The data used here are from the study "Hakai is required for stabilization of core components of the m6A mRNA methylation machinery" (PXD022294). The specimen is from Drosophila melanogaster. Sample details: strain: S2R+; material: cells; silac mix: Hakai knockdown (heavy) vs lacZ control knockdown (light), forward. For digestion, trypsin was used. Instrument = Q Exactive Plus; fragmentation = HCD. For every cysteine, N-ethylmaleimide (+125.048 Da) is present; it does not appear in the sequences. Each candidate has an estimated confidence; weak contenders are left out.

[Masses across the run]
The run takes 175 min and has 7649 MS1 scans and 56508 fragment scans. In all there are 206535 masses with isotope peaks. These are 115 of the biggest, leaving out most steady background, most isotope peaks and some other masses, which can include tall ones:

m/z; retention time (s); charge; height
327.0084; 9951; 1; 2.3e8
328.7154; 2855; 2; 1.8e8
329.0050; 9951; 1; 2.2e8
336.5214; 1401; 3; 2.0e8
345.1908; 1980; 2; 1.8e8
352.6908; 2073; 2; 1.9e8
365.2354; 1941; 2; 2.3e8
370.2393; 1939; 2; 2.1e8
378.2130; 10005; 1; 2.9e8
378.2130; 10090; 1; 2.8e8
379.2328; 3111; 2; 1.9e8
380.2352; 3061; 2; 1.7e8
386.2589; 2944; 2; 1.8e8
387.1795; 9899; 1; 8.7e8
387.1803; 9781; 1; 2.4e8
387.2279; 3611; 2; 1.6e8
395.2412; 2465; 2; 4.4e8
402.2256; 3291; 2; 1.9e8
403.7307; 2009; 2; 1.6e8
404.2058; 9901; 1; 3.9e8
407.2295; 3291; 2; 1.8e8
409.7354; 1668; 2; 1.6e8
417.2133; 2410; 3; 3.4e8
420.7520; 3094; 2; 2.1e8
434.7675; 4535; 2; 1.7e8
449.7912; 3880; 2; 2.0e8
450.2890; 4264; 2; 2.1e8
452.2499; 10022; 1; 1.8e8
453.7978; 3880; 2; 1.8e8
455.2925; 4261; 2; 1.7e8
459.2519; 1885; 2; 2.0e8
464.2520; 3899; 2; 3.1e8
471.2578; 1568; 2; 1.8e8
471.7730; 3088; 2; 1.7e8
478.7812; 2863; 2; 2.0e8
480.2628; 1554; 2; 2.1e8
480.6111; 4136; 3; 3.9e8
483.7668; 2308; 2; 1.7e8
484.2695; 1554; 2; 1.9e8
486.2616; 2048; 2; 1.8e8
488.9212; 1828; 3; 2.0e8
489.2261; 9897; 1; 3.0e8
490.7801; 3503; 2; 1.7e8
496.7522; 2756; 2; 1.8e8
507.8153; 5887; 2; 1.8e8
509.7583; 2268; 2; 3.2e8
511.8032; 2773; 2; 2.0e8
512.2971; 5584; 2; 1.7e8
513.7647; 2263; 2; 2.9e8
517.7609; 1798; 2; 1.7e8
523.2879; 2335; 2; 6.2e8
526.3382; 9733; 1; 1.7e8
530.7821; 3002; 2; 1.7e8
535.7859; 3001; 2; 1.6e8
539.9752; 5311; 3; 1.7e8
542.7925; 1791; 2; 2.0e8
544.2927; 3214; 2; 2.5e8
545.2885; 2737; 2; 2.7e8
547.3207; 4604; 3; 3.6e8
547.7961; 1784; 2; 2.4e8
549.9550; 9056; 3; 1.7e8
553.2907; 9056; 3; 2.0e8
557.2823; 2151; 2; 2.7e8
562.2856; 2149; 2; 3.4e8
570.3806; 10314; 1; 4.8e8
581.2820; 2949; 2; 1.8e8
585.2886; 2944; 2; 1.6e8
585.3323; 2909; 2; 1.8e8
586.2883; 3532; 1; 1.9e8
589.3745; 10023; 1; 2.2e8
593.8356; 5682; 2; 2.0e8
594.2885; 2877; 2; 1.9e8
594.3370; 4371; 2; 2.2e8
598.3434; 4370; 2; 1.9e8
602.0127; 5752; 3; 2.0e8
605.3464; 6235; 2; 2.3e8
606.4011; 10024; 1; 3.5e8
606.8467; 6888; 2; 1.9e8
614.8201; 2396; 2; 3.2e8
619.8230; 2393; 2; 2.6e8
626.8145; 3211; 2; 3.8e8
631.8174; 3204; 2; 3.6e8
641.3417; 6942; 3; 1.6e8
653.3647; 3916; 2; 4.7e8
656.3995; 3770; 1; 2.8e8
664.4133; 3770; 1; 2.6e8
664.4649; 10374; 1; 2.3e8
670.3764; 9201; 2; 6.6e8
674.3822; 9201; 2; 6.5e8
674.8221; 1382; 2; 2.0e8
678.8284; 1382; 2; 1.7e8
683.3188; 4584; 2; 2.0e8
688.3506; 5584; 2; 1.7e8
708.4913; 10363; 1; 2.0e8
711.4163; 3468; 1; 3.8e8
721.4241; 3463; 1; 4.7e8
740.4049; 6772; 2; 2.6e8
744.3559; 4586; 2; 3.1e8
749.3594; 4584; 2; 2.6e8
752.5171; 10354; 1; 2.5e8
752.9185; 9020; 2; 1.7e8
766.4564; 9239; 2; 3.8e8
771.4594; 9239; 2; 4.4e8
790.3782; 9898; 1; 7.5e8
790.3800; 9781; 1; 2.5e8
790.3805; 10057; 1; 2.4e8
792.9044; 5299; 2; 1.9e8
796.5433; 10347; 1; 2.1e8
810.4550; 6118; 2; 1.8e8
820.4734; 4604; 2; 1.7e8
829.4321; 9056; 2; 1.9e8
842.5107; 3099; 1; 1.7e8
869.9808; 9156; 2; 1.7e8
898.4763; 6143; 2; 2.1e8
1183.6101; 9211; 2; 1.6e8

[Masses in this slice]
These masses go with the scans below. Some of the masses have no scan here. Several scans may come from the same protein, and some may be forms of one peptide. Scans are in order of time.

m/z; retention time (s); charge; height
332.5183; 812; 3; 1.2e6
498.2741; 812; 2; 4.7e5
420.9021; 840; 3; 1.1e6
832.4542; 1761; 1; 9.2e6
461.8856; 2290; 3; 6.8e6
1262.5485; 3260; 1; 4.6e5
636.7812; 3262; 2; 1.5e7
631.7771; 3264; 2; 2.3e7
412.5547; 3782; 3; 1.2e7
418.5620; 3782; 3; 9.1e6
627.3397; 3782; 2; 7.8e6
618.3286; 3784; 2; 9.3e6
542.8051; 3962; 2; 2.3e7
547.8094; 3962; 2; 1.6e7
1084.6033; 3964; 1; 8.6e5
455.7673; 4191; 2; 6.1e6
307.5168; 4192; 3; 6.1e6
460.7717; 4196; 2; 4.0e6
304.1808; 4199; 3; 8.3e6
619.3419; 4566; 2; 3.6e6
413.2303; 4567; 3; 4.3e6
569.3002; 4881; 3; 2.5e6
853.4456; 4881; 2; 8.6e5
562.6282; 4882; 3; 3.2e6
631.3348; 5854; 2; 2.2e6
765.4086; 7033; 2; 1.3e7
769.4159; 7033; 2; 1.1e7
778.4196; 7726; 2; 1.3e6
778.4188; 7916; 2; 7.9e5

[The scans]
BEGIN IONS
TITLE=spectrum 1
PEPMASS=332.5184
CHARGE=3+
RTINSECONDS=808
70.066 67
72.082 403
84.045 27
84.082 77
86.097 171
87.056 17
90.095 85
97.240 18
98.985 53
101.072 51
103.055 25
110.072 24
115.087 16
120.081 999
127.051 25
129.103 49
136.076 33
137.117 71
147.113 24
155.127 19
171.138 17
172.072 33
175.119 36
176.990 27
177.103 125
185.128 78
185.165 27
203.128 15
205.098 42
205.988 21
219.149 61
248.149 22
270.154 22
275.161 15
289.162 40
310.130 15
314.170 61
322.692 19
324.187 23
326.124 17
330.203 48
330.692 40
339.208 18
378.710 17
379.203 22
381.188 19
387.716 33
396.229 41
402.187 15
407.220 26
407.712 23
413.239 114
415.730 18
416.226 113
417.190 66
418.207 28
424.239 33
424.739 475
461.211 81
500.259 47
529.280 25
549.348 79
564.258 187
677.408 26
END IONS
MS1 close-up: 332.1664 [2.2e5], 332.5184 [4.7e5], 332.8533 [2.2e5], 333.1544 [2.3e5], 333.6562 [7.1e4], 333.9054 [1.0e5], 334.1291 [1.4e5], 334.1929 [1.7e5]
Proposed peptide: FGNQK(+8.01)VER(+10.01)
Probability: 99%
Peak labels: {"y1": 185.128, "y2": 314.170, "y3": 413.239, "y4": 549.348, "y5": 677.408, "y5++": 339.208, "y6++": 396.229, "y7++": 424.739, "b2": 205.098, "y5-H2O++": 330.203, "y5-NH3++": 330.692, "y6-NH3++": 387.716, "y7-H2O++": 415.730, "y7-NH3++": 416.226, "a2": 177.103, "int. GN": 172.072, "Imm-V": 72.082, "Imm-E-H2O": 84.045, "Imm-N": 87.056, "Imm-Q": 101.072, "Imm-F": 120.081}

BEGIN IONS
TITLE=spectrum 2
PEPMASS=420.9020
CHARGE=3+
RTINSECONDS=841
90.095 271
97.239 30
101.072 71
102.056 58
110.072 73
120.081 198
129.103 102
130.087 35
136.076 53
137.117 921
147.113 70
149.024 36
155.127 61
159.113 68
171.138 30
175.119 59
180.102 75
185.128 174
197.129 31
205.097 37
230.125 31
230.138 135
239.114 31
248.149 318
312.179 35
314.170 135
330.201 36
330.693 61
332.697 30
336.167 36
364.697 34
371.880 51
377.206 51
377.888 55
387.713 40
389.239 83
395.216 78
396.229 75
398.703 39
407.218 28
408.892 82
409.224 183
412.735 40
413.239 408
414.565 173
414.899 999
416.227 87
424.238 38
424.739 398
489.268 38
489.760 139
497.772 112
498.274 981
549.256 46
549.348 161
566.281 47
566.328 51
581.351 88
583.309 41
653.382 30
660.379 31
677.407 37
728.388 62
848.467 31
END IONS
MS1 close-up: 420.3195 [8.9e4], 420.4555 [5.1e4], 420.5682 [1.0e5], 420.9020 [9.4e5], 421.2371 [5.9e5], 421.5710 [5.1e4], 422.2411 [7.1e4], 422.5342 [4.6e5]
Against scan 1, the neutral mass is about 265.15 Da heavier. Shared peaks include that scan's y1, y2, y3, y4, y5 and y6++.
Proposed peptide: EK(+8.01)FGNQK(+8.01)VER(+10.01)
Probability: 99%
Peak labels: {"y1": 185.128, "y2": 314.170, "y3": 413.239, "y4": 549.348, "y5": 677.407, "y6++": 396.229, "y8++": 498.274, "y9++": 566.328, "y9+++": 377.888, "b7": 848.467, "y5-NH3": 660.379, "y5-H2O++": 330.201, "y5-NH3++": 330.693, "y6-NH3++": 387.713, "y8-H2O++": 489.268, "y8-NH3++": 489.760, "b2-H2O": 248.149, "b3-H2O": 395.216, "b5-H2O": 566.281, "a1": 102.056, "parent-H2O+++": 414.899, "int. FG": 205.097, "Imm-Q": 101.072, "Imm-F": 120.081}

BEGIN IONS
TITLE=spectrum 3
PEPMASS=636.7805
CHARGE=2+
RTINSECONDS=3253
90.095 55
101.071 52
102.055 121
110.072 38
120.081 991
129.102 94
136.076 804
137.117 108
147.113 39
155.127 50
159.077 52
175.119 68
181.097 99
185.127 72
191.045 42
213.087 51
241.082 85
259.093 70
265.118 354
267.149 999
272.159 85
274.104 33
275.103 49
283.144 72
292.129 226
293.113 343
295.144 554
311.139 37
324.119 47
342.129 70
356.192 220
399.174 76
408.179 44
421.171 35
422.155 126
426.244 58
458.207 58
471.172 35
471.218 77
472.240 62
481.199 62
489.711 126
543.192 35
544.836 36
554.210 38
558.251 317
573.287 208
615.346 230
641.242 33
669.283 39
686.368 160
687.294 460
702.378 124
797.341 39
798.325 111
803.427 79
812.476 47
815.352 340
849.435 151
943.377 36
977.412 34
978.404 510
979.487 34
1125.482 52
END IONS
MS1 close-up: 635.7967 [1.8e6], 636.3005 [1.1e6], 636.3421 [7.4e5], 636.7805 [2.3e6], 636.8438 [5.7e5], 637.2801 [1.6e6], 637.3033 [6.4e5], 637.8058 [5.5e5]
Proposed peptide: FFYQESDGGGR(+10.01)
Probability: 99%
Peak labels: {"y1": 185.127, "y4": 356.192, "y5": 471.218, "y6": 558.251, "y7": 687.294, "y8": 815.352, "y8++": 408.179, "y9++": 489.711, "y10": 1125.482, "b2": 295.144, "b3": 458.207, "y7-H2O": 669.283, "y8-H2O": 797.341, "y8-NH3": 798.325, "y8-H2O++": 399.174, "y9-NH3++": 481.199, "a2": 267.149, "int. FY-CO": 283.144, "int. YQ": 292.129, "int. FY": 311.139, "int. YQE": 421.171, "Imm-Q": 101.071, "Imm-E": 102.055, "Imm-F": 120.081, "Imm-Y": 136.076}

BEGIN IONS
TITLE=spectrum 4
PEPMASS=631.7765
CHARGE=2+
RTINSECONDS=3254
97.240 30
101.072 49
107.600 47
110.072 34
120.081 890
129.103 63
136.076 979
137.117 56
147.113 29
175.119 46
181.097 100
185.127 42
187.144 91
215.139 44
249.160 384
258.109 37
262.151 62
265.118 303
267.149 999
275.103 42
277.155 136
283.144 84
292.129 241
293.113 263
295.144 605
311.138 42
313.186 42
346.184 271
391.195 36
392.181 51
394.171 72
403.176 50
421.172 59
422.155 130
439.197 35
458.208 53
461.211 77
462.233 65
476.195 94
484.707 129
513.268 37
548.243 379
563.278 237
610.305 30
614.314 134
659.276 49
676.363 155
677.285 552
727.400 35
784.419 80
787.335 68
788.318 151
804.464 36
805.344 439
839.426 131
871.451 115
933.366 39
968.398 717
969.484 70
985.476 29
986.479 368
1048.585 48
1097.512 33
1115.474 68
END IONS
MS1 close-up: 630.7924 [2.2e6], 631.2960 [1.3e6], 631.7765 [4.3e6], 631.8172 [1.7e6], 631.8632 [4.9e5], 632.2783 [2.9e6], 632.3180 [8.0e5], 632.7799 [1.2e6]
Compared with scan 3, the neutral mass is about 10.01 Da lighter. The peaks in common include that scan's b2 and b3. Shifted by that mass: that scan's y1 to 175.119, y4 to 346.184, y5 to 461.211, y6 to 548.243, y7 to 677.285.
Proposed peptide: FFYQESDGGGR
Probability: 99%
Peak labels: {"y1": 175.119, "y4": 346.184, "y5": 461.211, "y6": 548.243, "y7": 677.285, "y8": 805.344, "y8++": 403.176, "y9++": 484.707, "y10": 1115.474, "b2": 295.144, "b3": 458.208, "y7-H2O": 659.276, "y8-H2O": 787.335, "y8-NH3": 788.318, "y8-H2O++": 394.171, "y9-NH3++": 476.195, "a2": 267.149, "int. QE": 258.109, "int. FY-CO": 283.144, "int. YQ": 292.129, "int. FY": 311.138, "int. YQE": 421.172, "int. FYQ": 439.197, "Imm-Q": 101.072, "Imm-F": 120.081, "Imm-Y": 136.076}
Likely co-fragmented peptide: YEEYLTAESR/2 at m/z 630.79, with y2 262.151, b2 293.113, y3 391.195, b3 422.155, y4 462.233, y5 563.278, y6 676.363, y7 839.426, y9 1097.512

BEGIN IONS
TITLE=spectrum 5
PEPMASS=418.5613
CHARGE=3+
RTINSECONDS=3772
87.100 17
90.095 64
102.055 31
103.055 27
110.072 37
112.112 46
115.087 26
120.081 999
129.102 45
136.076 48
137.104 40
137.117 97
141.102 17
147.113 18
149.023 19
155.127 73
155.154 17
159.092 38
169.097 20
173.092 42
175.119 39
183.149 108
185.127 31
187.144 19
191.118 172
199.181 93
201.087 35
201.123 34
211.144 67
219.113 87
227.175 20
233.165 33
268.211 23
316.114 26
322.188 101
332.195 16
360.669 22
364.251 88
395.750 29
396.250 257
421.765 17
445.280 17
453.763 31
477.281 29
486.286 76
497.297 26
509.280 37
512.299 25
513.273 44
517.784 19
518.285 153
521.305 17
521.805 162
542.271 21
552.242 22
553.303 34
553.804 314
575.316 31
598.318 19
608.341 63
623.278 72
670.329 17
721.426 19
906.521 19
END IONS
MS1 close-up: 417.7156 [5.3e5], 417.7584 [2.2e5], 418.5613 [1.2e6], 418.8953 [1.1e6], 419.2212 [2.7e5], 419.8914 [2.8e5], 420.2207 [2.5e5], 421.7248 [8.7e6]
Proposed peptide: FAEDLR(+10.01)PM(+15.99)LK(+8.01)
Probability: 99%
Peak labels: {"y1": 155.127, "y2": 268.211, "y4": 512.299, "y6++": 396.250, "y7": 906.521, "y7++": 453.763, "y8++": 518.285, "y9++": 553.804, "b2": 219.113, "y1-H2O": 137.117, "y6-CH4SO++": 364.251, "y7-CH4SO++": 421.765, "y8-CH4SO++": 486.286, "y8-H2O++": 509.280, "y9-CH4SO++": 521.805, "a2": 191.118, "int. AE-CO": 173.092, "int. AE": 201.087, "int. AED": 316.114, "Imm-E": 102.055, "Imm-F": 120.081}

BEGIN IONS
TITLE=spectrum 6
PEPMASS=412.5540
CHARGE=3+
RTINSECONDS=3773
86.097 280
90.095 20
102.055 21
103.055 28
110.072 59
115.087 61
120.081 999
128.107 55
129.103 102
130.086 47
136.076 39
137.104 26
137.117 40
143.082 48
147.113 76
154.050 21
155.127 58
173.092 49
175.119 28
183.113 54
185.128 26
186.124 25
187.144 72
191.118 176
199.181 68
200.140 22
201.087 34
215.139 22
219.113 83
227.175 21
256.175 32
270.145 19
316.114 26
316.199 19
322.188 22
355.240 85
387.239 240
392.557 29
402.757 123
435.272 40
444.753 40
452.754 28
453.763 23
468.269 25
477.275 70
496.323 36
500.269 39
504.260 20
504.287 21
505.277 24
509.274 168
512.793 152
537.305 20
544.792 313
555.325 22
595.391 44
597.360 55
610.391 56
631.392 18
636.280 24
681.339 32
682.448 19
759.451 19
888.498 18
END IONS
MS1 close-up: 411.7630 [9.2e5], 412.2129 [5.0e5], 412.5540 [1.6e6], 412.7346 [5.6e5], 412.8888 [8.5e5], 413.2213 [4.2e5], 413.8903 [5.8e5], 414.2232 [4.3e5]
Compared with scan 5, the neutral mass is about 18.02 Da lighter. Shared peaks include that scan's b2. Shifted by that mass, divided by the ion's charge: that scan's y6++ to 387.239, y7 to 888.498, y7++ to 444.753, y8++ to 509.274, y9++ to 544.792.
Proposed peptide: FAEDLRPM(+15.99)LK
Probability: 99%
Peak labels: {"y1": 147.113, "y4": 504.287, "y6++": 387.239, "y7": 888.498, "y7++": 444.753, "y8++": 509.274, "y9++": 544.792, "b2": 219.113, "y1-H2O": 129.103, "y1-NH3": 130.086, "y6-CH4SO++": 355.240, "y8-CH4SO++": 477.275, "y8-H2O++": 500.269, "y9-CH4SO++": 512.793, "a2": 191.118, "int. AE-CO": 173.092, "int. AE": 201.087, "int. AED": 316.114, "Imm-L/I": 86.097, "Imm-E": 102.055, "Imm-F": 120.081}

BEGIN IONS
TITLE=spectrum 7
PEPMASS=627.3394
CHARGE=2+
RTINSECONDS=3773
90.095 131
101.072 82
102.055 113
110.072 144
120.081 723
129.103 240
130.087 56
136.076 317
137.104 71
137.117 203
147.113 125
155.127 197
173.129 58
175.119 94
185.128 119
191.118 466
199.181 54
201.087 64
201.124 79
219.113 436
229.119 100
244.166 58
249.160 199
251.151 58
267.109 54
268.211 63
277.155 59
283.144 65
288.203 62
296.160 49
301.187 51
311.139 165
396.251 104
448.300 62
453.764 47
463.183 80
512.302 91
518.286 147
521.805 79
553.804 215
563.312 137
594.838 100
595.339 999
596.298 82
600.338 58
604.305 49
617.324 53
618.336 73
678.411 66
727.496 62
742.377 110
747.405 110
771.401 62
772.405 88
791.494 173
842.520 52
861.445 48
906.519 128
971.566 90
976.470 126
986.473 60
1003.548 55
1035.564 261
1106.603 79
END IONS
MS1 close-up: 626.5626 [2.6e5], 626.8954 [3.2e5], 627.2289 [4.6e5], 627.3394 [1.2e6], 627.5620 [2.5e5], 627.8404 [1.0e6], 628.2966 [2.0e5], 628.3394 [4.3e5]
The same neutral mass as scan 5, in a different charge state and at about the same time. Shared peaks include scan 5's y1, y2, y4, y6++, y7, y7++, y8++ and y9++.
Proposed peptide: FAEDLR(+10.01)PM(+15.99)LK(+8.01)
Probability: 99%
Peak labels: {"y1": 155.127, "y2": 268.211, "y4": 512.302, "y5": 678.411, "y6": 791.494, "y6++": 396.251, "y7": 906.519, "y7++": 453.764, "y8": 1035.564, "y8++": 518.286, "y9": 1106.603, "y9++": 553.804, "b2": 219.113, "b4": 463.183, "b6": 742.377, "b8": 986.473, "y1-H2O": 137.117, "y4-CH4SO": 448.300, "y6-CH4SO": 727.496, "y7-CH4SO": 842.520, "y8-CH4SO": 971.566, "y9-CH4SO++": 521.805, "a2": 191.118, "parent-CH4SO++": 595.339, "parent-H2O++": 618.336, "int. AE": 201.087, "int. DL-CO": 201.124, "int. DL": 229.119, "Imm-E": 102.055, "Imm-F": 120.081}

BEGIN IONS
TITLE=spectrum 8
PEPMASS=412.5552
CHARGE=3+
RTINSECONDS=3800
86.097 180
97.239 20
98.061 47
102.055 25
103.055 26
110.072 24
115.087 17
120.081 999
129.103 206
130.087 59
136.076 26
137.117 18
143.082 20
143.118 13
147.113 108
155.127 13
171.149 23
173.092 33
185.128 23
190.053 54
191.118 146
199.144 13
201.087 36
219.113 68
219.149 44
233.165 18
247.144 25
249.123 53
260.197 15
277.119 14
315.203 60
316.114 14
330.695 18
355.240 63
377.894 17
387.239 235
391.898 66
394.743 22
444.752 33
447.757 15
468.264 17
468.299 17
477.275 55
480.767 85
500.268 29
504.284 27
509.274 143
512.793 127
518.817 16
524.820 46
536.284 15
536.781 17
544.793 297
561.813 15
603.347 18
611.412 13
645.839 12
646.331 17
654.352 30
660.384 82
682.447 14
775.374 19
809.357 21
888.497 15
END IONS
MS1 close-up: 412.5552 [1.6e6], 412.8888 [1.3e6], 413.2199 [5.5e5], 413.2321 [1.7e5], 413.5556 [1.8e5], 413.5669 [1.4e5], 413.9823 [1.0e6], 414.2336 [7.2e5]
Same precursor as scan 6 and at about the same time. Recurring here: that scan's b2, y1, y4, y6++, y7, y7++, y8++ and y9++.
Proposed peptide: FAEDLRPM(+15.99)LK
Probability: 99%
Peak labels: {"y1": 147.113, "y2": 260.197, "y4": 504.284, "y5": 660.384, "y5++": 330.695, "y6++": 387.239, "y7": 888.497, "y7++": 444.752, "y8++": 509.274, "y9++": 544.793, "b2": 219.113, "y1-H2O": 129.103, "y1-NH3": 130.087, "y6-CH4SO++": 355.240, "y8-CH4SO++": 477.275, "y8-H2O++": 500.268, "y9-CH4SO++": 512.793, "y9-NH3++": 536.284, "a2": 191.118, "int. AE-CO": 173.092, "int. AE": 201.087, "int. AED": 316.114, "Imm-L/I": 86.097, "Imm-E": 102.055, "Imm-F": 120.081, "y9-NH3++ isotope": 536.781}

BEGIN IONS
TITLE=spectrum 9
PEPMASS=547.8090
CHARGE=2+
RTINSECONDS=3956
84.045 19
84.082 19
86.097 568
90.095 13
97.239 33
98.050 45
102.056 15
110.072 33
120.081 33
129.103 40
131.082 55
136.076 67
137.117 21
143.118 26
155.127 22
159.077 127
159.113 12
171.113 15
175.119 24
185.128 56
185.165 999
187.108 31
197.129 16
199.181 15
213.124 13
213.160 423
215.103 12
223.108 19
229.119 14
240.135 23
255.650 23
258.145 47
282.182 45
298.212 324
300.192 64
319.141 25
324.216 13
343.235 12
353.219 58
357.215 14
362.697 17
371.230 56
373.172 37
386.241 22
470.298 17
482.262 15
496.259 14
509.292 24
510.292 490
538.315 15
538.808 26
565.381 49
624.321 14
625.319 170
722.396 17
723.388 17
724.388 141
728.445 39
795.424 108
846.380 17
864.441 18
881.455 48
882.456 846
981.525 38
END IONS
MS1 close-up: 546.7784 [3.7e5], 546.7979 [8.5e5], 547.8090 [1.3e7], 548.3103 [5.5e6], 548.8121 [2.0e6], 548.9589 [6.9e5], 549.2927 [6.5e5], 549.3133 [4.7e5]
Proposed peptide: LVSAVDPDLR(+10.01)
Probability: 99%
Peak labels: {"y1": 185.128, "y2": 298.212, "y4": 510.292, "y5": 625.319, "y6": 724.388, "y6++": 362.697, "y7": 795.424, "y8": 882.456, "y9": 981.525, "b2": 213.160, "b3": 300.192, "b4": 371.230, "b5": 470.298, "y8-H2O": 864.441, "y9-H2O++": 482.262, "b3-H2O": 282.182, "b4-H2O": 353.219, "a2": 185.165, "a4": 343.235, "parent-H2O++": 538.808, "int. SA-CO": 131.082, "int. AV-CO": 143.118, "int. SA": 159.077, "int. VS-CO": 159.113, "int. AV": 171.113, "int. VS": 187.108, "int. VD": 215.103, "int. DL": 229.119, "int. VSA-H2O": 240.135, "int. VSA": 258.145, "int. VSAV": 357.215, "int. SAVD": 373.172, "Imm-L/I": 86.097}

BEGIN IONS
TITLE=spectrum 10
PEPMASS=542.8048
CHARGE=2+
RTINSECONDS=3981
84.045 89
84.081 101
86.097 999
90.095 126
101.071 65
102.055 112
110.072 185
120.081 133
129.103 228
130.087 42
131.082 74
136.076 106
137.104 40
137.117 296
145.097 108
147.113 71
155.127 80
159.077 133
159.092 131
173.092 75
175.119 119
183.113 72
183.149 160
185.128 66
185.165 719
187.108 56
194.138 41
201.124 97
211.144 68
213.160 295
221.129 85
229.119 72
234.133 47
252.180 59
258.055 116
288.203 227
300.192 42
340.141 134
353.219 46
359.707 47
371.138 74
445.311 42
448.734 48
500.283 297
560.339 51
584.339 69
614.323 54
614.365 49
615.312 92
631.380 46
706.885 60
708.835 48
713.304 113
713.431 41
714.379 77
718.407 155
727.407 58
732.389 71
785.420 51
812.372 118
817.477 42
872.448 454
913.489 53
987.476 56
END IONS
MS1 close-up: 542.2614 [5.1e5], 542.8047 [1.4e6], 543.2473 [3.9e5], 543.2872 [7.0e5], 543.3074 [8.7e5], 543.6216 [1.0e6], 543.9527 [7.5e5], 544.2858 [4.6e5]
Relative to scan 9, the neutral mass is about 10.01 Da lighter. The peaks in common include that scan's b2 and b3. Shifted by that mass: that scan's y1 to 175.119, y2 to 288.203, y4 to 500.283, y5 to 615.312, y6 to 714.379.
Proposed peptide: LVSAVDPDLR
Probability: 99%
Peak labels: {"y1": 175.119, "y2": 288.203, "y4": 500.283, "y5": 615.312, "y6": 714.379, "y7": 785.420, "y8": 872.448, "b2": 213.160, "b3": 300.192, "b4-H2O": 353.219, "a2": 185.165, "int. SA-CO": 131.082, "int. SA": 159.077, "int. VS": 187.108, "int. DL-CO": 201.124, "int. DL": 229.119, "Imm-L/I": 86.097}

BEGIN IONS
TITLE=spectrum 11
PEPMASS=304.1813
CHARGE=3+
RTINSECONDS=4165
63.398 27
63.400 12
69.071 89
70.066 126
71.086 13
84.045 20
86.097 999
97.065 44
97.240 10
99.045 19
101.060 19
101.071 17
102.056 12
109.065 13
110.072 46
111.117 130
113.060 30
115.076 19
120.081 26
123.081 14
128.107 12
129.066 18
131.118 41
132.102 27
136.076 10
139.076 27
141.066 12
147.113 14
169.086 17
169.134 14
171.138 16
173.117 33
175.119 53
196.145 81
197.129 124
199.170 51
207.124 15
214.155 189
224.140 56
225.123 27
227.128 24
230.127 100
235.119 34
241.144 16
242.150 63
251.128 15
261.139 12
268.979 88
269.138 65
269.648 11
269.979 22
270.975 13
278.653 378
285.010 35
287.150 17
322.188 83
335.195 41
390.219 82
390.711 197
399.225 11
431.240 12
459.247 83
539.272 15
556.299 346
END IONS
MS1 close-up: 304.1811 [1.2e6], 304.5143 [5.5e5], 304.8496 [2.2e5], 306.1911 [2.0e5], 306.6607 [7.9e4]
Proposed peptide: IQLPHFR
Probability: 99%
Peak labels: {"y1": 175.119, "y2": 322.188, "y3": 459.247, "y3++": 230.127, "y4": 556.299, "y4++": 278.653, "y5++": 335.195, "y6++": 399.225, "b2": 242.150, "y4-NH3": 539.272, "y6-NH3++": 390.711, "b2-H2O": 224.140, "b2-NH3": 225.123, "a2": 214.155, "int. PH-CO": 207.124, "int. PH": 235.119, "Imm-P": 70.066, "Imm-Q-NH3": 84.045, "Imm-L/I": 86.097, "Imm-Q": 101.071, "Imm-H": 110.072, "Imm-F": 120.081}

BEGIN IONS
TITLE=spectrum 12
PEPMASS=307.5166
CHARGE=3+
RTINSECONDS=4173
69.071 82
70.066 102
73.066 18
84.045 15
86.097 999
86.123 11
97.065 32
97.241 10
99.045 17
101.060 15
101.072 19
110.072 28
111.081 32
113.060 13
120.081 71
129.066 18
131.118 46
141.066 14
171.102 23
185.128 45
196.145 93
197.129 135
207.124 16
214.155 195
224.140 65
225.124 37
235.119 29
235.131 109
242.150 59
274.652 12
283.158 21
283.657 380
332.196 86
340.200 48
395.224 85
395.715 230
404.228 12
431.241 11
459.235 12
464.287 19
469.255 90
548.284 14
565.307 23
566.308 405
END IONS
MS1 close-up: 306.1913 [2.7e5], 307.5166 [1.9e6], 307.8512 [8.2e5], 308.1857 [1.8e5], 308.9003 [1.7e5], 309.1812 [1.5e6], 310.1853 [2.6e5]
Relative to scan 11, this peptide measures about 10.01 Da heavier. Recurring here: scan 11's b2. Moved by the same mass, divided by the ion's charge: that scan's y1 to 185.128, y2 to 332.196, y3 to 469.255, y3++ to 235.131, y4 to 566.308.
Proposed peptide: IQLPHFR(+10.01)
Probability: 99%
Peak labels: {"y1": 185.128, "y2": 332.196, "y3": 469.255, "y3++": 235.131, "y4": 566.308, "y4++": 283.657, "y5++": 340.200, "y6++": 404.228, "b2": 242.150, "y6-NH3++": 395.715, "b2-H2O": 224.140, "b2-NH3": 225.124, "a2": 214.155, "int. PH-CO": 207.124, "int. PH": 235.119, "Imm-P": 70.066, "Imm-Q-NH3": 84.045, "Imm-L/I": 86.097, "Imm-Q": 101.072, "Imm-H": 110.072, "Imm-F": 120.081}

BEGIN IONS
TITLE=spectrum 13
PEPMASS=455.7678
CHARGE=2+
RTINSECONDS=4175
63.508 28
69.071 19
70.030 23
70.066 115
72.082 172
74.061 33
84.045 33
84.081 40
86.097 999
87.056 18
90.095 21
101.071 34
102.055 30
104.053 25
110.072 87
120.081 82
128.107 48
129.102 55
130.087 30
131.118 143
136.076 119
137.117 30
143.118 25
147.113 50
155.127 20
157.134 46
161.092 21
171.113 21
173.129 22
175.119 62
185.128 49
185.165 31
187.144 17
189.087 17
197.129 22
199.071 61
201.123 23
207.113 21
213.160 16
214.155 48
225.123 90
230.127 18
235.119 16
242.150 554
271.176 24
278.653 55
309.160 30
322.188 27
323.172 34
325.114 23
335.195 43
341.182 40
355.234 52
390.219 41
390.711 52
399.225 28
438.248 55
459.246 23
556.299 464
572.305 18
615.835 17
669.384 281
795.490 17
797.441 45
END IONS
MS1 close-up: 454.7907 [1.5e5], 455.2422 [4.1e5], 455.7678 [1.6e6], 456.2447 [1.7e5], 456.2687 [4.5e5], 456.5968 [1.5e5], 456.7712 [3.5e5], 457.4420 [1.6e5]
Same neutral mass as scan 11, in a different charge state and at about the same time. The peaks in common include scan 11's b2, y1, y2, y3, y4, y4++, y5++ and y6++.
Proposed peptide: IQLPHFR
Probability: 99%
Peak labels: {"y1": 175.119, "y2": 322.188, "y3": 459.246, "y4": 556.299, "y4++": 278.653, "y5": 669.384, "y5++": 335.195, "y6": 797.441, "y6++": 399.225, "b2": 242.150, "b3": 355.234, "y6-NH3++": 390.711, "b2-NH3": 225.123, "a2": 214.155, "int. PH": 235.119, "Imm-P": 70.066, "Imm-Q-NH3": 84.045, "Imm-L/I": 86.097, "Imm-Q": 101.071, "Imm-H": 110.072, "Imm-F": 120.081}

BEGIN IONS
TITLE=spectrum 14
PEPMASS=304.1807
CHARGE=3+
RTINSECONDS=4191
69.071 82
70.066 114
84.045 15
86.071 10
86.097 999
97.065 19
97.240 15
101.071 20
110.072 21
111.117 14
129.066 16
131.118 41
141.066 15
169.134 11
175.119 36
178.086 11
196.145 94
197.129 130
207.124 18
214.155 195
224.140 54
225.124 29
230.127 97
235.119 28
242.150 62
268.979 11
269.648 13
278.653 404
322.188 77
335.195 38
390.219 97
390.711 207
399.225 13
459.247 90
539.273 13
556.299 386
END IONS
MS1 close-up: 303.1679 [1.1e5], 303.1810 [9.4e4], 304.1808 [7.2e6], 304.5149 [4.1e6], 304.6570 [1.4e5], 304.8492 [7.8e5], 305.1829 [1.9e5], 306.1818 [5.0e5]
The same neutral mass as scan 13, in a different charge state and at about the same time. Recurring here: scan 13's b2, y1, y2, y3, y4, y4++, y5++ and y6++.
Proposed peptide: IQLPHFR
Probability: 99%
Peak labels: {"y1": 175.119, "y2": 322.188, "y3": 459.247, "y3++": 230.127, "y4": 556.299, "y4++": 278.653, "y5++": 335.195, "y6++": 399.225, "b2": 242.150, "y4-NH3": 539.273, "y6-NH3++": 390.711, "b2-H2O": 224.140, "b2-NH3": 225.124, "a2": 214.155, "int. PH-CO": 207.124, "int. PH": 235.119, "Imm-P": 70.066, "Imm-Q-NH3": 84.045, "Imm-L/I": 86.097, "Imm-Q": 101.071, "Imm-H": 110.072}

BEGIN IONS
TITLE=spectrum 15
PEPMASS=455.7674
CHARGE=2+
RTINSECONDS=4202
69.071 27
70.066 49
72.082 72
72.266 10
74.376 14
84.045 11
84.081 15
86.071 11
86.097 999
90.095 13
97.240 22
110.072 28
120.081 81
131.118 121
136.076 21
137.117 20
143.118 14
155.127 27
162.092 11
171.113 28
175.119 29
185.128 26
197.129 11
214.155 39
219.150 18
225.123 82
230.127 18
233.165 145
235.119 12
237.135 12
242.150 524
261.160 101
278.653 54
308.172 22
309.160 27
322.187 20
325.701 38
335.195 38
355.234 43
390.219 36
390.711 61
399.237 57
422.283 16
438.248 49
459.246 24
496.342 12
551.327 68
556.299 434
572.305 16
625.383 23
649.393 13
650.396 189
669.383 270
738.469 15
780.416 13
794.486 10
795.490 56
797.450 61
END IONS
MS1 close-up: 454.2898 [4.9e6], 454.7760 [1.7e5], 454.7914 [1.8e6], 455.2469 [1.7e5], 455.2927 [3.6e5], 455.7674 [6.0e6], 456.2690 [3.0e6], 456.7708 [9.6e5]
Same neutral mass as scan 14, at another charge and at about the same time. Shared peaks include scan 14's b2, y1, y2, y3, y4, y4++ and y5++.
Proposed peptide: IQLPHFR
Probability: 99%
Peak labels: {"y1": 175.119, "y2": 322.187, "y3": 459.246, "y4": 556.299, "y4++": 278.653, "y5": 669.383, "y5++": 335.195, "b2": 242.150, "b3": 355.234, "y6-NH3": 780.416, "y6-NH3++": 390.711, "b2-NH3": 225.123, "a2": 214.155, "int. PH": 235.119, "Imm-P": 70.066, "Imm-Q-NH3": 84.045, "Imm-L/I": 86.097, "Imm-H": 110.072, "Imm-F": 120.081}

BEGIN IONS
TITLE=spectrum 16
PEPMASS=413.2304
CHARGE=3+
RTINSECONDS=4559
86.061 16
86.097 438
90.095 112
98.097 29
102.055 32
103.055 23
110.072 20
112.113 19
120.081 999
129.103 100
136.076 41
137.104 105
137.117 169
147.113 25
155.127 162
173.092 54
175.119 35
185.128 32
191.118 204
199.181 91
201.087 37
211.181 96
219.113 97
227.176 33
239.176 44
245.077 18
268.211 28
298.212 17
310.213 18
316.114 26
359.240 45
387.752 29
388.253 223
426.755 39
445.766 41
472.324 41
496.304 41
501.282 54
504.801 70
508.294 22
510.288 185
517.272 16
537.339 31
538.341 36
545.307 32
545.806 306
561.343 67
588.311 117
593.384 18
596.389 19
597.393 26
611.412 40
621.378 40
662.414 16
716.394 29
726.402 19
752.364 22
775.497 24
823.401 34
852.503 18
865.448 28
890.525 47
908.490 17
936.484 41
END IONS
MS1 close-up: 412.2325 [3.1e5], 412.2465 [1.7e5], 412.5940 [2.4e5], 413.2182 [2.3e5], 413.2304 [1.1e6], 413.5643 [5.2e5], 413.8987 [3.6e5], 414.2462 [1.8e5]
Against scan 5, the neutral mass is about 15.99 Da lighter. Shared peaks include scan 5's b2, y1 and y2. Shifted by that mass, divided by the ion's charge: that scan's y4 to 496.304, y6++ to 388.253, y7 to 890.525, y7++ to 445.766, y8++ to 510.288.
Proposed peptide: FAEDLR(+10.01)PMLK(+8.01)
Probability: 99%
Peak labels: {"y1": 155.127, "y2": 268.211, "y4": 496.304, "y5": 662.414, "y6": 775.497, "y6++": 388.253, "y7": 890.525, "y7++": 445.766, "y8++": 510.288, "y9++": 545.806, "b2": 219.113, "y1-H2O": 137.117, "y8-H2O++": 501.282, "a2": 191.118, "int. AE-CO": 173.092, "int. AE": 201.087, "int. ED": 245.077, "int. AED": 316.114, "int. LR(+10.01)PM": 508.294, "Imm-L/I": 86.097, "Imm-E": 102.055, "Imm-F": 120.081}

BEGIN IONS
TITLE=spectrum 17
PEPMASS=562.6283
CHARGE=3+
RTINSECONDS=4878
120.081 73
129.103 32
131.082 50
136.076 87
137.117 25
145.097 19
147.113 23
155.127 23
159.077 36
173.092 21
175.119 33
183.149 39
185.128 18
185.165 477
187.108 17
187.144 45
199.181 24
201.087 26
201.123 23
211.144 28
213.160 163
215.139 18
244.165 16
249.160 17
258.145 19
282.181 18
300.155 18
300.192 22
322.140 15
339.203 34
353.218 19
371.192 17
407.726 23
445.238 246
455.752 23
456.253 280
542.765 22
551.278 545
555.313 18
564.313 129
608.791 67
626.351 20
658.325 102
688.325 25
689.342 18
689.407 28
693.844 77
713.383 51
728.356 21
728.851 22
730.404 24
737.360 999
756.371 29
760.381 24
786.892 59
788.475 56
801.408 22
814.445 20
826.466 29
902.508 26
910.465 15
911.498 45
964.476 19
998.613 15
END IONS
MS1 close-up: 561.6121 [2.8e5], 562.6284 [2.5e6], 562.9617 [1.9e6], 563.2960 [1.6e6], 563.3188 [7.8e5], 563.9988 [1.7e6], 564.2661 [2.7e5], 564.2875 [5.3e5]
Compared with scan 10, this peptide measures about 601.27 Da heavier. The peaks in common include that scan's b2, b3 and y1.
Proposed peptide: LVSAVDPDLREAMNR
Probability: 99%
Peak labels: {"y1": 175.119, "y7++": 445.238, "y9++": 551.278, "y10++": 608.791, "y11++": 658.325, "y12++": 693.844, "y13++": 737.360, "y14++": 786.892, "b2": 213.160, "b3": 300.192, "y9-NH3++": 542.765, "y13-H2O++": 728.356, "y13-NH3++": 728.851, "b3-H2O": 282.181, "b4-H2O": 353.218, "a2": 185.165, "int. SA-CO": 131.082, "int. SA": 159.077, "int. EA-CO": 173.092, "int. VS": 187.108, "int. EA": 201.087, "int. VSA": 258.145}

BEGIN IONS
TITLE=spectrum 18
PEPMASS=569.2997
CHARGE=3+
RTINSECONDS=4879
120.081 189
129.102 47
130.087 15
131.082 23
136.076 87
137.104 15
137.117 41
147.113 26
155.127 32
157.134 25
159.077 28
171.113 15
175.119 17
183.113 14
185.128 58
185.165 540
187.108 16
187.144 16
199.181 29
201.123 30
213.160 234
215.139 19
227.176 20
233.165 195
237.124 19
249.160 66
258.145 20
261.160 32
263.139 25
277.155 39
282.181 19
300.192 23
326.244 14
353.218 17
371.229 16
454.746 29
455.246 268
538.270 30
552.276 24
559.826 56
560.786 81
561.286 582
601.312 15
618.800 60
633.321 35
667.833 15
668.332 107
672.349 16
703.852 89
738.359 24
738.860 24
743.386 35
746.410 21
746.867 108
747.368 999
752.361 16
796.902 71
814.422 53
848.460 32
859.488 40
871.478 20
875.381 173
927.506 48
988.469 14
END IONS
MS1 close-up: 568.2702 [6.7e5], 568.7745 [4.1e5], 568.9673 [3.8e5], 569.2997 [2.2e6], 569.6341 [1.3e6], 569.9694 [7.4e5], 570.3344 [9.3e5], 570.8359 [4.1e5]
Compared with scan 17, the neutral mass is about 20.01 Da heavier. The peaks in common include scan 17's b2 and b3. Shifted by that mass, divided by the ion's charge: scan 17's y7++ to 455.246, y9++ to 561.286, y10++ to 618.800, y11++ to 668.332, y12++ to 703.852.
Proposed peptide: LVSAVDPDLR(+10.01)EAMNR(+10.01)
Probability: 99%
Peak labels: {"y1": 185.128, "y7++": 455.246, "y9++": 561.286, "y10++": 618.800, "y11++": 668.332, "y12++": 703.852, "y13++": 747.368, "y14++": 796.902, "b2": 213.160, "b3": 300.192, "b4": 371.229, "y9-H2O++": 552.276, "y13-H2O++": 738.359, "y13-NH3++": 738.860, "b3-H2O": 282.181, "b4-H2O": 353.218, "a2": 185.165, "int. SA-CO": 131.082, "int. SA": 159.077, "int. AV": 171.113, "int. VS": 187.108, "int. VSA": 258.145}

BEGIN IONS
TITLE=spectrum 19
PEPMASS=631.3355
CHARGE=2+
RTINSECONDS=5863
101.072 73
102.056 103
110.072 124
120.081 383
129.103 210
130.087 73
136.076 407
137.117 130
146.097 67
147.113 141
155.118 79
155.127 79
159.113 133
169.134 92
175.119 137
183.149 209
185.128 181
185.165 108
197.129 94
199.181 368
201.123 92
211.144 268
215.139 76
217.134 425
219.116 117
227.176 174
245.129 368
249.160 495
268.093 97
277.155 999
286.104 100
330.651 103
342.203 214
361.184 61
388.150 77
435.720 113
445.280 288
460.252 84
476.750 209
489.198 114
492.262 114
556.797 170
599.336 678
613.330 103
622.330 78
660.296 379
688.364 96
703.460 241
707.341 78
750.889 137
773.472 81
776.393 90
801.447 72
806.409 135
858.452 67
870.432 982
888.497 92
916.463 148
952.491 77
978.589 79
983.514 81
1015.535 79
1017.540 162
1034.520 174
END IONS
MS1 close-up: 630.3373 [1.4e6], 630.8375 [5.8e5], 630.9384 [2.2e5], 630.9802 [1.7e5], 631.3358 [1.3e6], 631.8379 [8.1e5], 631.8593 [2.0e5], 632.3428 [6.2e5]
Proposed peptide: (+26.02)-FAEDLRPM(+15.99)LK
Probability: 30%
Peak labels: {"y1": 147.113, "y6": 773.472, "y7": 888.497, "y8": 1017.540, "b2": 245.129, "b4": 489.198, "y1-H2O": 129.103, "y1-NH3": 130.087, "a1": 146.097, "a2": 217.134, "parent-CH4SO++": 599.336, "parent-H2O++": 622.330, "Imm-E": 102.056, "Imm-F": 120.081}

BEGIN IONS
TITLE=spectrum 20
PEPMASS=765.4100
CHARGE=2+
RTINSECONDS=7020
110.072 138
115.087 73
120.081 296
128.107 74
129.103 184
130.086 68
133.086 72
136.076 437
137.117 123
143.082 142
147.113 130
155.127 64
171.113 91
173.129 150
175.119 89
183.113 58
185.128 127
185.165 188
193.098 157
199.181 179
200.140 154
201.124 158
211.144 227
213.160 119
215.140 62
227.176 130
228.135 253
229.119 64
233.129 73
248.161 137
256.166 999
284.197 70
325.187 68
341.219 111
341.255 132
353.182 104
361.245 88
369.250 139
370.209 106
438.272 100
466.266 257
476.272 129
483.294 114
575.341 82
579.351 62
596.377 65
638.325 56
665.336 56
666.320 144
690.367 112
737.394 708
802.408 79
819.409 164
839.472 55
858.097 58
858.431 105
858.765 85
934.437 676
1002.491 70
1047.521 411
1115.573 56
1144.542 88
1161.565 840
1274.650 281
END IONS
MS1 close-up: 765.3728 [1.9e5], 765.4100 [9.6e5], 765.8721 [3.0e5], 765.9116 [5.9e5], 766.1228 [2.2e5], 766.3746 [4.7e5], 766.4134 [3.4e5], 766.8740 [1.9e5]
Proposed peptide: AALLNLDEDVDLTK
Probability: 99%
Peak labels: {"y1": 147.113, "y2": 248.161, "y3": 361.245, "y4": 476.272, "y5": 575.341, "y6": 690.367, "y7": 819.409, "y8": 934.437, "y9": 1047.521, "y10": 1161.565, "y11": 1274.650, "b2": 143.082, "b3": 256.166, "b4": 369.250, "b5": 483.294, "b6": 596.377, "y1-H2O": 129.103, "y1-NH3": 130.086, "y10-NH3": 1144.542, "b5-NH3": 466.266, "b6-NH3": 579.351, "a2": 115.087, "a4": 341.255, "int. AL": 185.128, "int. LL-CO": 199.181, "int. LN-CO": 200.140, "int. LD-CO": 201.124, "int. LT": 215.140, "int. LL": 227.176, "int. LN": 228.135, "int. LD": 229.119, "int. LLN": 341.219}

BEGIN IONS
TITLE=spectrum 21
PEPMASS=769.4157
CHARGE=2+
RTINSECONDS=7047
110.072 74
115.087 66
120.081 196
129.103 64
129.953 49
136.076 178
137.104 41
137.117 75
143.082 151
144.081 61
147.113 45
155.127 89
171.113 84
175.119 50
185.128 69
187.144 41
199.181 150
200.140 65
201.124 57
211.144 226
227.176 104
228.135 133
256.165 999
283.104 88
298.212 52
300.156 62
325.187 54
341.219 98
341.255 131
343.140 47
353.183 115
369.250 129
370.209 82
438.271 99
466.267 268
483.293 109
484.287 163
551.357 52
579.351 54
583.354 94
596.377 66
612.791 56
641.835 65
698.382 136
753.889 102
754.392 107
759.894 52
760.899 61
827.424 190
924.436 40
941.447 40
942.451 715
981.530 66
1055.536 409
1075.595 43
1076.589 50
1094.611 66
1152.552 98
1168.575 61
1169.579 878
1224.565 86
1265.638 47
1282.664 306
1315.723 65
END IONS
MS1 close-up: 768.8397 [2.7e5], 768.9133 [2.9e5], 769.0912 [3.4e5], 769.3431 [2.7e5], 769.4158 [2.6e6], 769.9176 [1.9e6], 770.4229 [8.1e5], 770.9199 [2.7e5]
Relative to scan 20, this peptide measures about 8.01 Da heavier. Recurring here: scan 20's b2, b3, b4, b5 and b6. Shifted by that mass: that scan's y1 to 155.127, y4 to 484.287, y5 to 583.354, y6 to 698.382, y7 to 827.424.
Proposed peptide: AALLNLDEDVDLTK(+8.01)
Probability: 99%
Peak labels: {"y1": 155.127, "y4": 484.287, "y5": 583.354, "y6": 698.382, "y7": 827.424, "y8": 942.451, "y9": 1055.536, "y11++": 641.835, "b2": 143.082, "b3": 256.165, "b4": 369.250, "b5": 483.293, "b6": 596.377, "b11": 1169.579, "b12": 1282.664, "y1-H2O": 137.117, "y8-H2O": 924.436, "b5-NH3": 466.267, "b6-NH3": 579.351, "b11-NH3": 1152.552, "b12-NH3": 1265.638, "a2": 115.087, "a4": 341.255, "parent-NH3++": 760.899, "int. AL": 185.128, "int. LL-CO": 199.181, "int. LN-CO": 200.140, "int. LL": 227.176, "int. LN": 228.135, "int. ALL": 298.212, "int. LLN": 341.219}

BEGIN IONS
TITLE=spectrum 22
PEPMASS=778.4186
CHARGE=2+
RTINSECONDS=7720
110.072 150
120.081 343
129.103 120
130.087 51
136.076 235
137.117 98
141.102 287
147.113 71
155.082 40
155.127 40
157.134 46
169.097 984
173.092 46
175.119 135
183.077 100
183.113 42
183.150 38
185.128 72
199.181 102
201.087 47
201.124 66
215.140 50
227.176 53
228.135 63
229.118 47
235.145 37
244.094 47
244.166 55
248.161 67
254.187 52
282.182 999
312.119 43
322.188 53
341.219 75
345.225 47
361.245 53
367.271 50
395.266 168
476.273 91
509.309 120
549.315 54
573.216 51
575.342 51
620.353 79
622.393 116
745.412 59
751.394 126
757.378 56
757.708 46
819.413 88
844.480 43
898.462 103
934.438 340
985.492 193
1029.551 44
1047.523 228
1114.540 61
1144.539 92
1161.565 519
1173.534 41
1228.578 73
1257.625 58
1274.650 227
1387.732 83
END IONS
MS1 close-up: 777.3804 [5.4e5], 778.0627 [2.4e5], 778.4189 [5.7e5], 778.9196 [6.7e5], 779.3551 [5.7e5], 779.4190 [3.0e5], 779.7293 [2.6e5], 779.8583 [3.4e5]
Against scan 20, this peptide measures about 26.02 Da heavier. Recurring here: scan 20's y3, y4, y5, y7, y8, y9, y10 and y11. Shifted by that mass: that scan's b2 to 169.097, b3 to 282.182, b4 to 395.266, b5 to 509.309, b6 to 622.393.
Proposed peptide: (+26.02)-AALLNLDEDVDLTK
Probability: 85%
Peak labels: {"y1": 147.113, "y2": 248.161, "y3": 361.245, "y4": 476.273, "y5": 575.342, "y7": 819.413, "y8": 934.438, "y9": 1047.523, "y10": 1161.565, "y11": 1274.650, "y12": 1387.732, "b2": 169.097, "b3": 282.182, "b4": 395.266, "b5": 509.309, "b6": 622.393, "y1-H2O": 129.103, "y1-NH3": 130.087, "y10-NH3": 1144.539, "y11-NH3": 1257.625, "a2": 141.102, "a3": 254.187, "a4": 367.271, "int. AL-CO": 157.134, "int. AL": 185.128, "int. LL-CO": 199.181, "int. LD-CO": 201.124, "int. LT": 215.140, "int. LL": 227.176, "int. LN": 228.135, "int. LD": 229.118, "int. LLN": 341.219}

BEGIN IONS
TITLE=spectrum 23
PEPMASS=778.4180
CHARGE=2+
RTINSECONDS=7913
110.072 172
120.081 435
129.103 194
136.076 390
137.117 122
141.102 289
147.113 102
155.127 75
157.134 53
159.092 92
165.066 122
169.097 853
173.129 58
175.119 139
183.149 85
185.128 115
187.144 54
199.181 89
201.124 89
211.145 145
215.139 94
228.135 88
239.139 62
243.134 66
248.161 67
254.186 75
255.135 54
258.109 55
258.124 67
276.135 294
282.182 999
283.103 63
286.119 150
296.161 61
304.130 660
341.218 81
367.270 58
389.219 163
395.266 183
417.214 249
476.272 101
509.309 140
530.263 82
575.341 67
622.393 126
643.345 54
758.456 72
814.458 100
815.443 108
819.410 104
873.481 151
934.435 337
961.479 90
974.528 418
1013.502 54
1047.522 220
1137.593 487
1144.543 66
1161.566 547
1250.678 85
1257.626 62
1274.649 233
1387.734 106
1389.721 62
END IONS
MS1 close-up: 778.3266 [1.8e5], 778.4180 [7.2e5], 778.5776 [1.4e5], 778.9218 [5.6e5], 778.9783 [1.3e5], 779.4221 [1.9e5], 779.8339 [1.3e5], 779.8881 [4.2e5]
The same precursor as scan 22, but 3 min later. Recurring here: that scan's y4, y5, y7, y8, y9, y10, y11 and y12.
Proposed peptide: (+26.02)-AALLNLDEDVDLTK
Probability: 85%
Peak labels: {"y1": 147.113, "y2": 248.161, "y4": 476.272, "y5": 575.341, "y7": 819.410, "y8": 934.435, "y9": 1047.522, "y10": 1161.566, "y11": 1274.649, "y12": 1387.734, "b2": 169.097, "b3": 282.182, "b4": 395.266, "b5": 509.309, "b6": 622.393, "y1-H2O": 129.103, "y10-NH3": 1144.543, "y11-NH3": 1257.626, "a2": 141.102, "a3": 254.186, "a4": 367.270, "int. AL-CO": 157.134, "int. AL": 185.128, "int. LT-CO": 187.144, "int. LT": 215.139, "int. LN": 228.135, "int. LLN": 341.218}

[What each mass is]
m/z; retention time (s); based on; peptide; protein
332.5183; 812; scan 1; FGNQK(+8.01)VER(+10.01); LD05247p (Q7K2E1)
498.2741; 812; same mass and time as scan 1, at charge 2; FGNQK(+8.01)VER(+10.01); LD05247p (Q7K2E1)
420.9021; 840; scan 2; EK(+8.01)FGNQK(+8.01)VER(+10.01); LD05247p (Q7K2E1)
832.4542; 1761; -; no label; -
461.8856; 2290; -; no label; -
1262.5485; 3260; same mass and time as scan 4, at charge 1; FFYQESDGGGR; LD05247p (Q7K2E1)
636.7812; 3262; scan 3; FFYQESDGGGR(+10.01); LD05247p (Q7K2E1)
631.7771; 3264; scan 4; FFYQESDGGGR; LD05247p (Q7K2E1)
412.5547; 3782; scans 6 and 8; FAEDLRPM(+15.99)LK; LD05247p (Q7K2E1)
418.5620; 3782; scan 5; FAEDLR(+10.01)PM(+15.99)LK(+8.01); LD05247p (Q7K2E1)
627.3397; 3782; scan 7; FAEDLR(+10.01)PM(+15.99)LK(+8.01); LD05247p (Q7K2E1)
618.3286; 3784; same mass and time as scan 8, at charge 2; FAEDLRPM(+15.99)LK; LD05247p (Q7K2E1)
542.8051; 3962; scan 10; LVSAVDPDLR; LD05247p (Q7K2E1)
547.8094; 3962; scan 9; LVSAVDPDLR(+10.01); LD05247p (Q7K2E1)
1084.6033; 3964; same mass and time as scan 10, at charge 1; LVSAVDPDLR; LD05247p (Q7K2E1)
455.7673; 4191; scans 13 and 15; IQLPHFR; LD05247p (Q7K2E1)
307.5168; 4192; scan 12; IQLPHFR(+10.01); LD05247p (Q7K2E1)
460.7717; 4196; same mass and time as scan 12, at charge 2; IQLPHFR(+10.01); LD05247p (Q7K2E1)
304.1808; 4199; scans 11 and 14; IQLPHFR; LD05247p (Q7K2E1)
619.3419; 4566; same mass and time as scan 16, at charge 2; FAEDLR(+10.01)PMLK(+8.01); LD05247p (Q7K2E1)
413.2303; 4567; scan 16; FAEDLR(+10.01)PMLK(+8.01); LD05247p (Q7K2E1)
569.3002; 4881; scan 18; LVSAVDPDLR(+10.01)EAMNR(+10.01); LD05247p (Q7K2E1)
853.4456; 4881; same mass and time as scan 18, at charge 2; LVSAVDPDLR(+10.01)EAMNR(+10.01); LD05247p (Q7K2E1)
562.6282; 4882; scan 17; LVSAVDPDLREAMNR; LD05247p (Q7K2E1)
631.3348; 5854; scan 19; (+26.02)-FAEDLRPM(+15.99)LK (only a guess); LD05247p (Q7K2E1), if the peptide is right
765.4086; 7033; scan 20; AALLNLDEDVDLTK; LD05247p (Q7K2E1)
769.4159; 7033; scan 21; AALLNLDEDVDLTK(+8.01); LD05247p (Q7K2E1)
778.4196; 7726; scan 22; (+26.02)-AALLNLDEDVDLTK; LD05247p (Q7K2E1)
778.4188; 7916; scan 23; (+26.02)-AALLNLDEDVDLTK; LD05247p (Q7K2E1)

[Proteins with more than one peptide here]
- Scans 1, 2, 3, 4, 5, 6, 7, 8, 9, 10, 11, 12, 13, 14, 15, 16, 17, 18, 20, 21, 22 and 23: 8 peptides of LD05247p (Dmel\CG8839, Q7K2E1). These scans cover residues 273-282, 289-302, 305-330 and 337-353 of its 529 residues. Scan 19 may belong here too.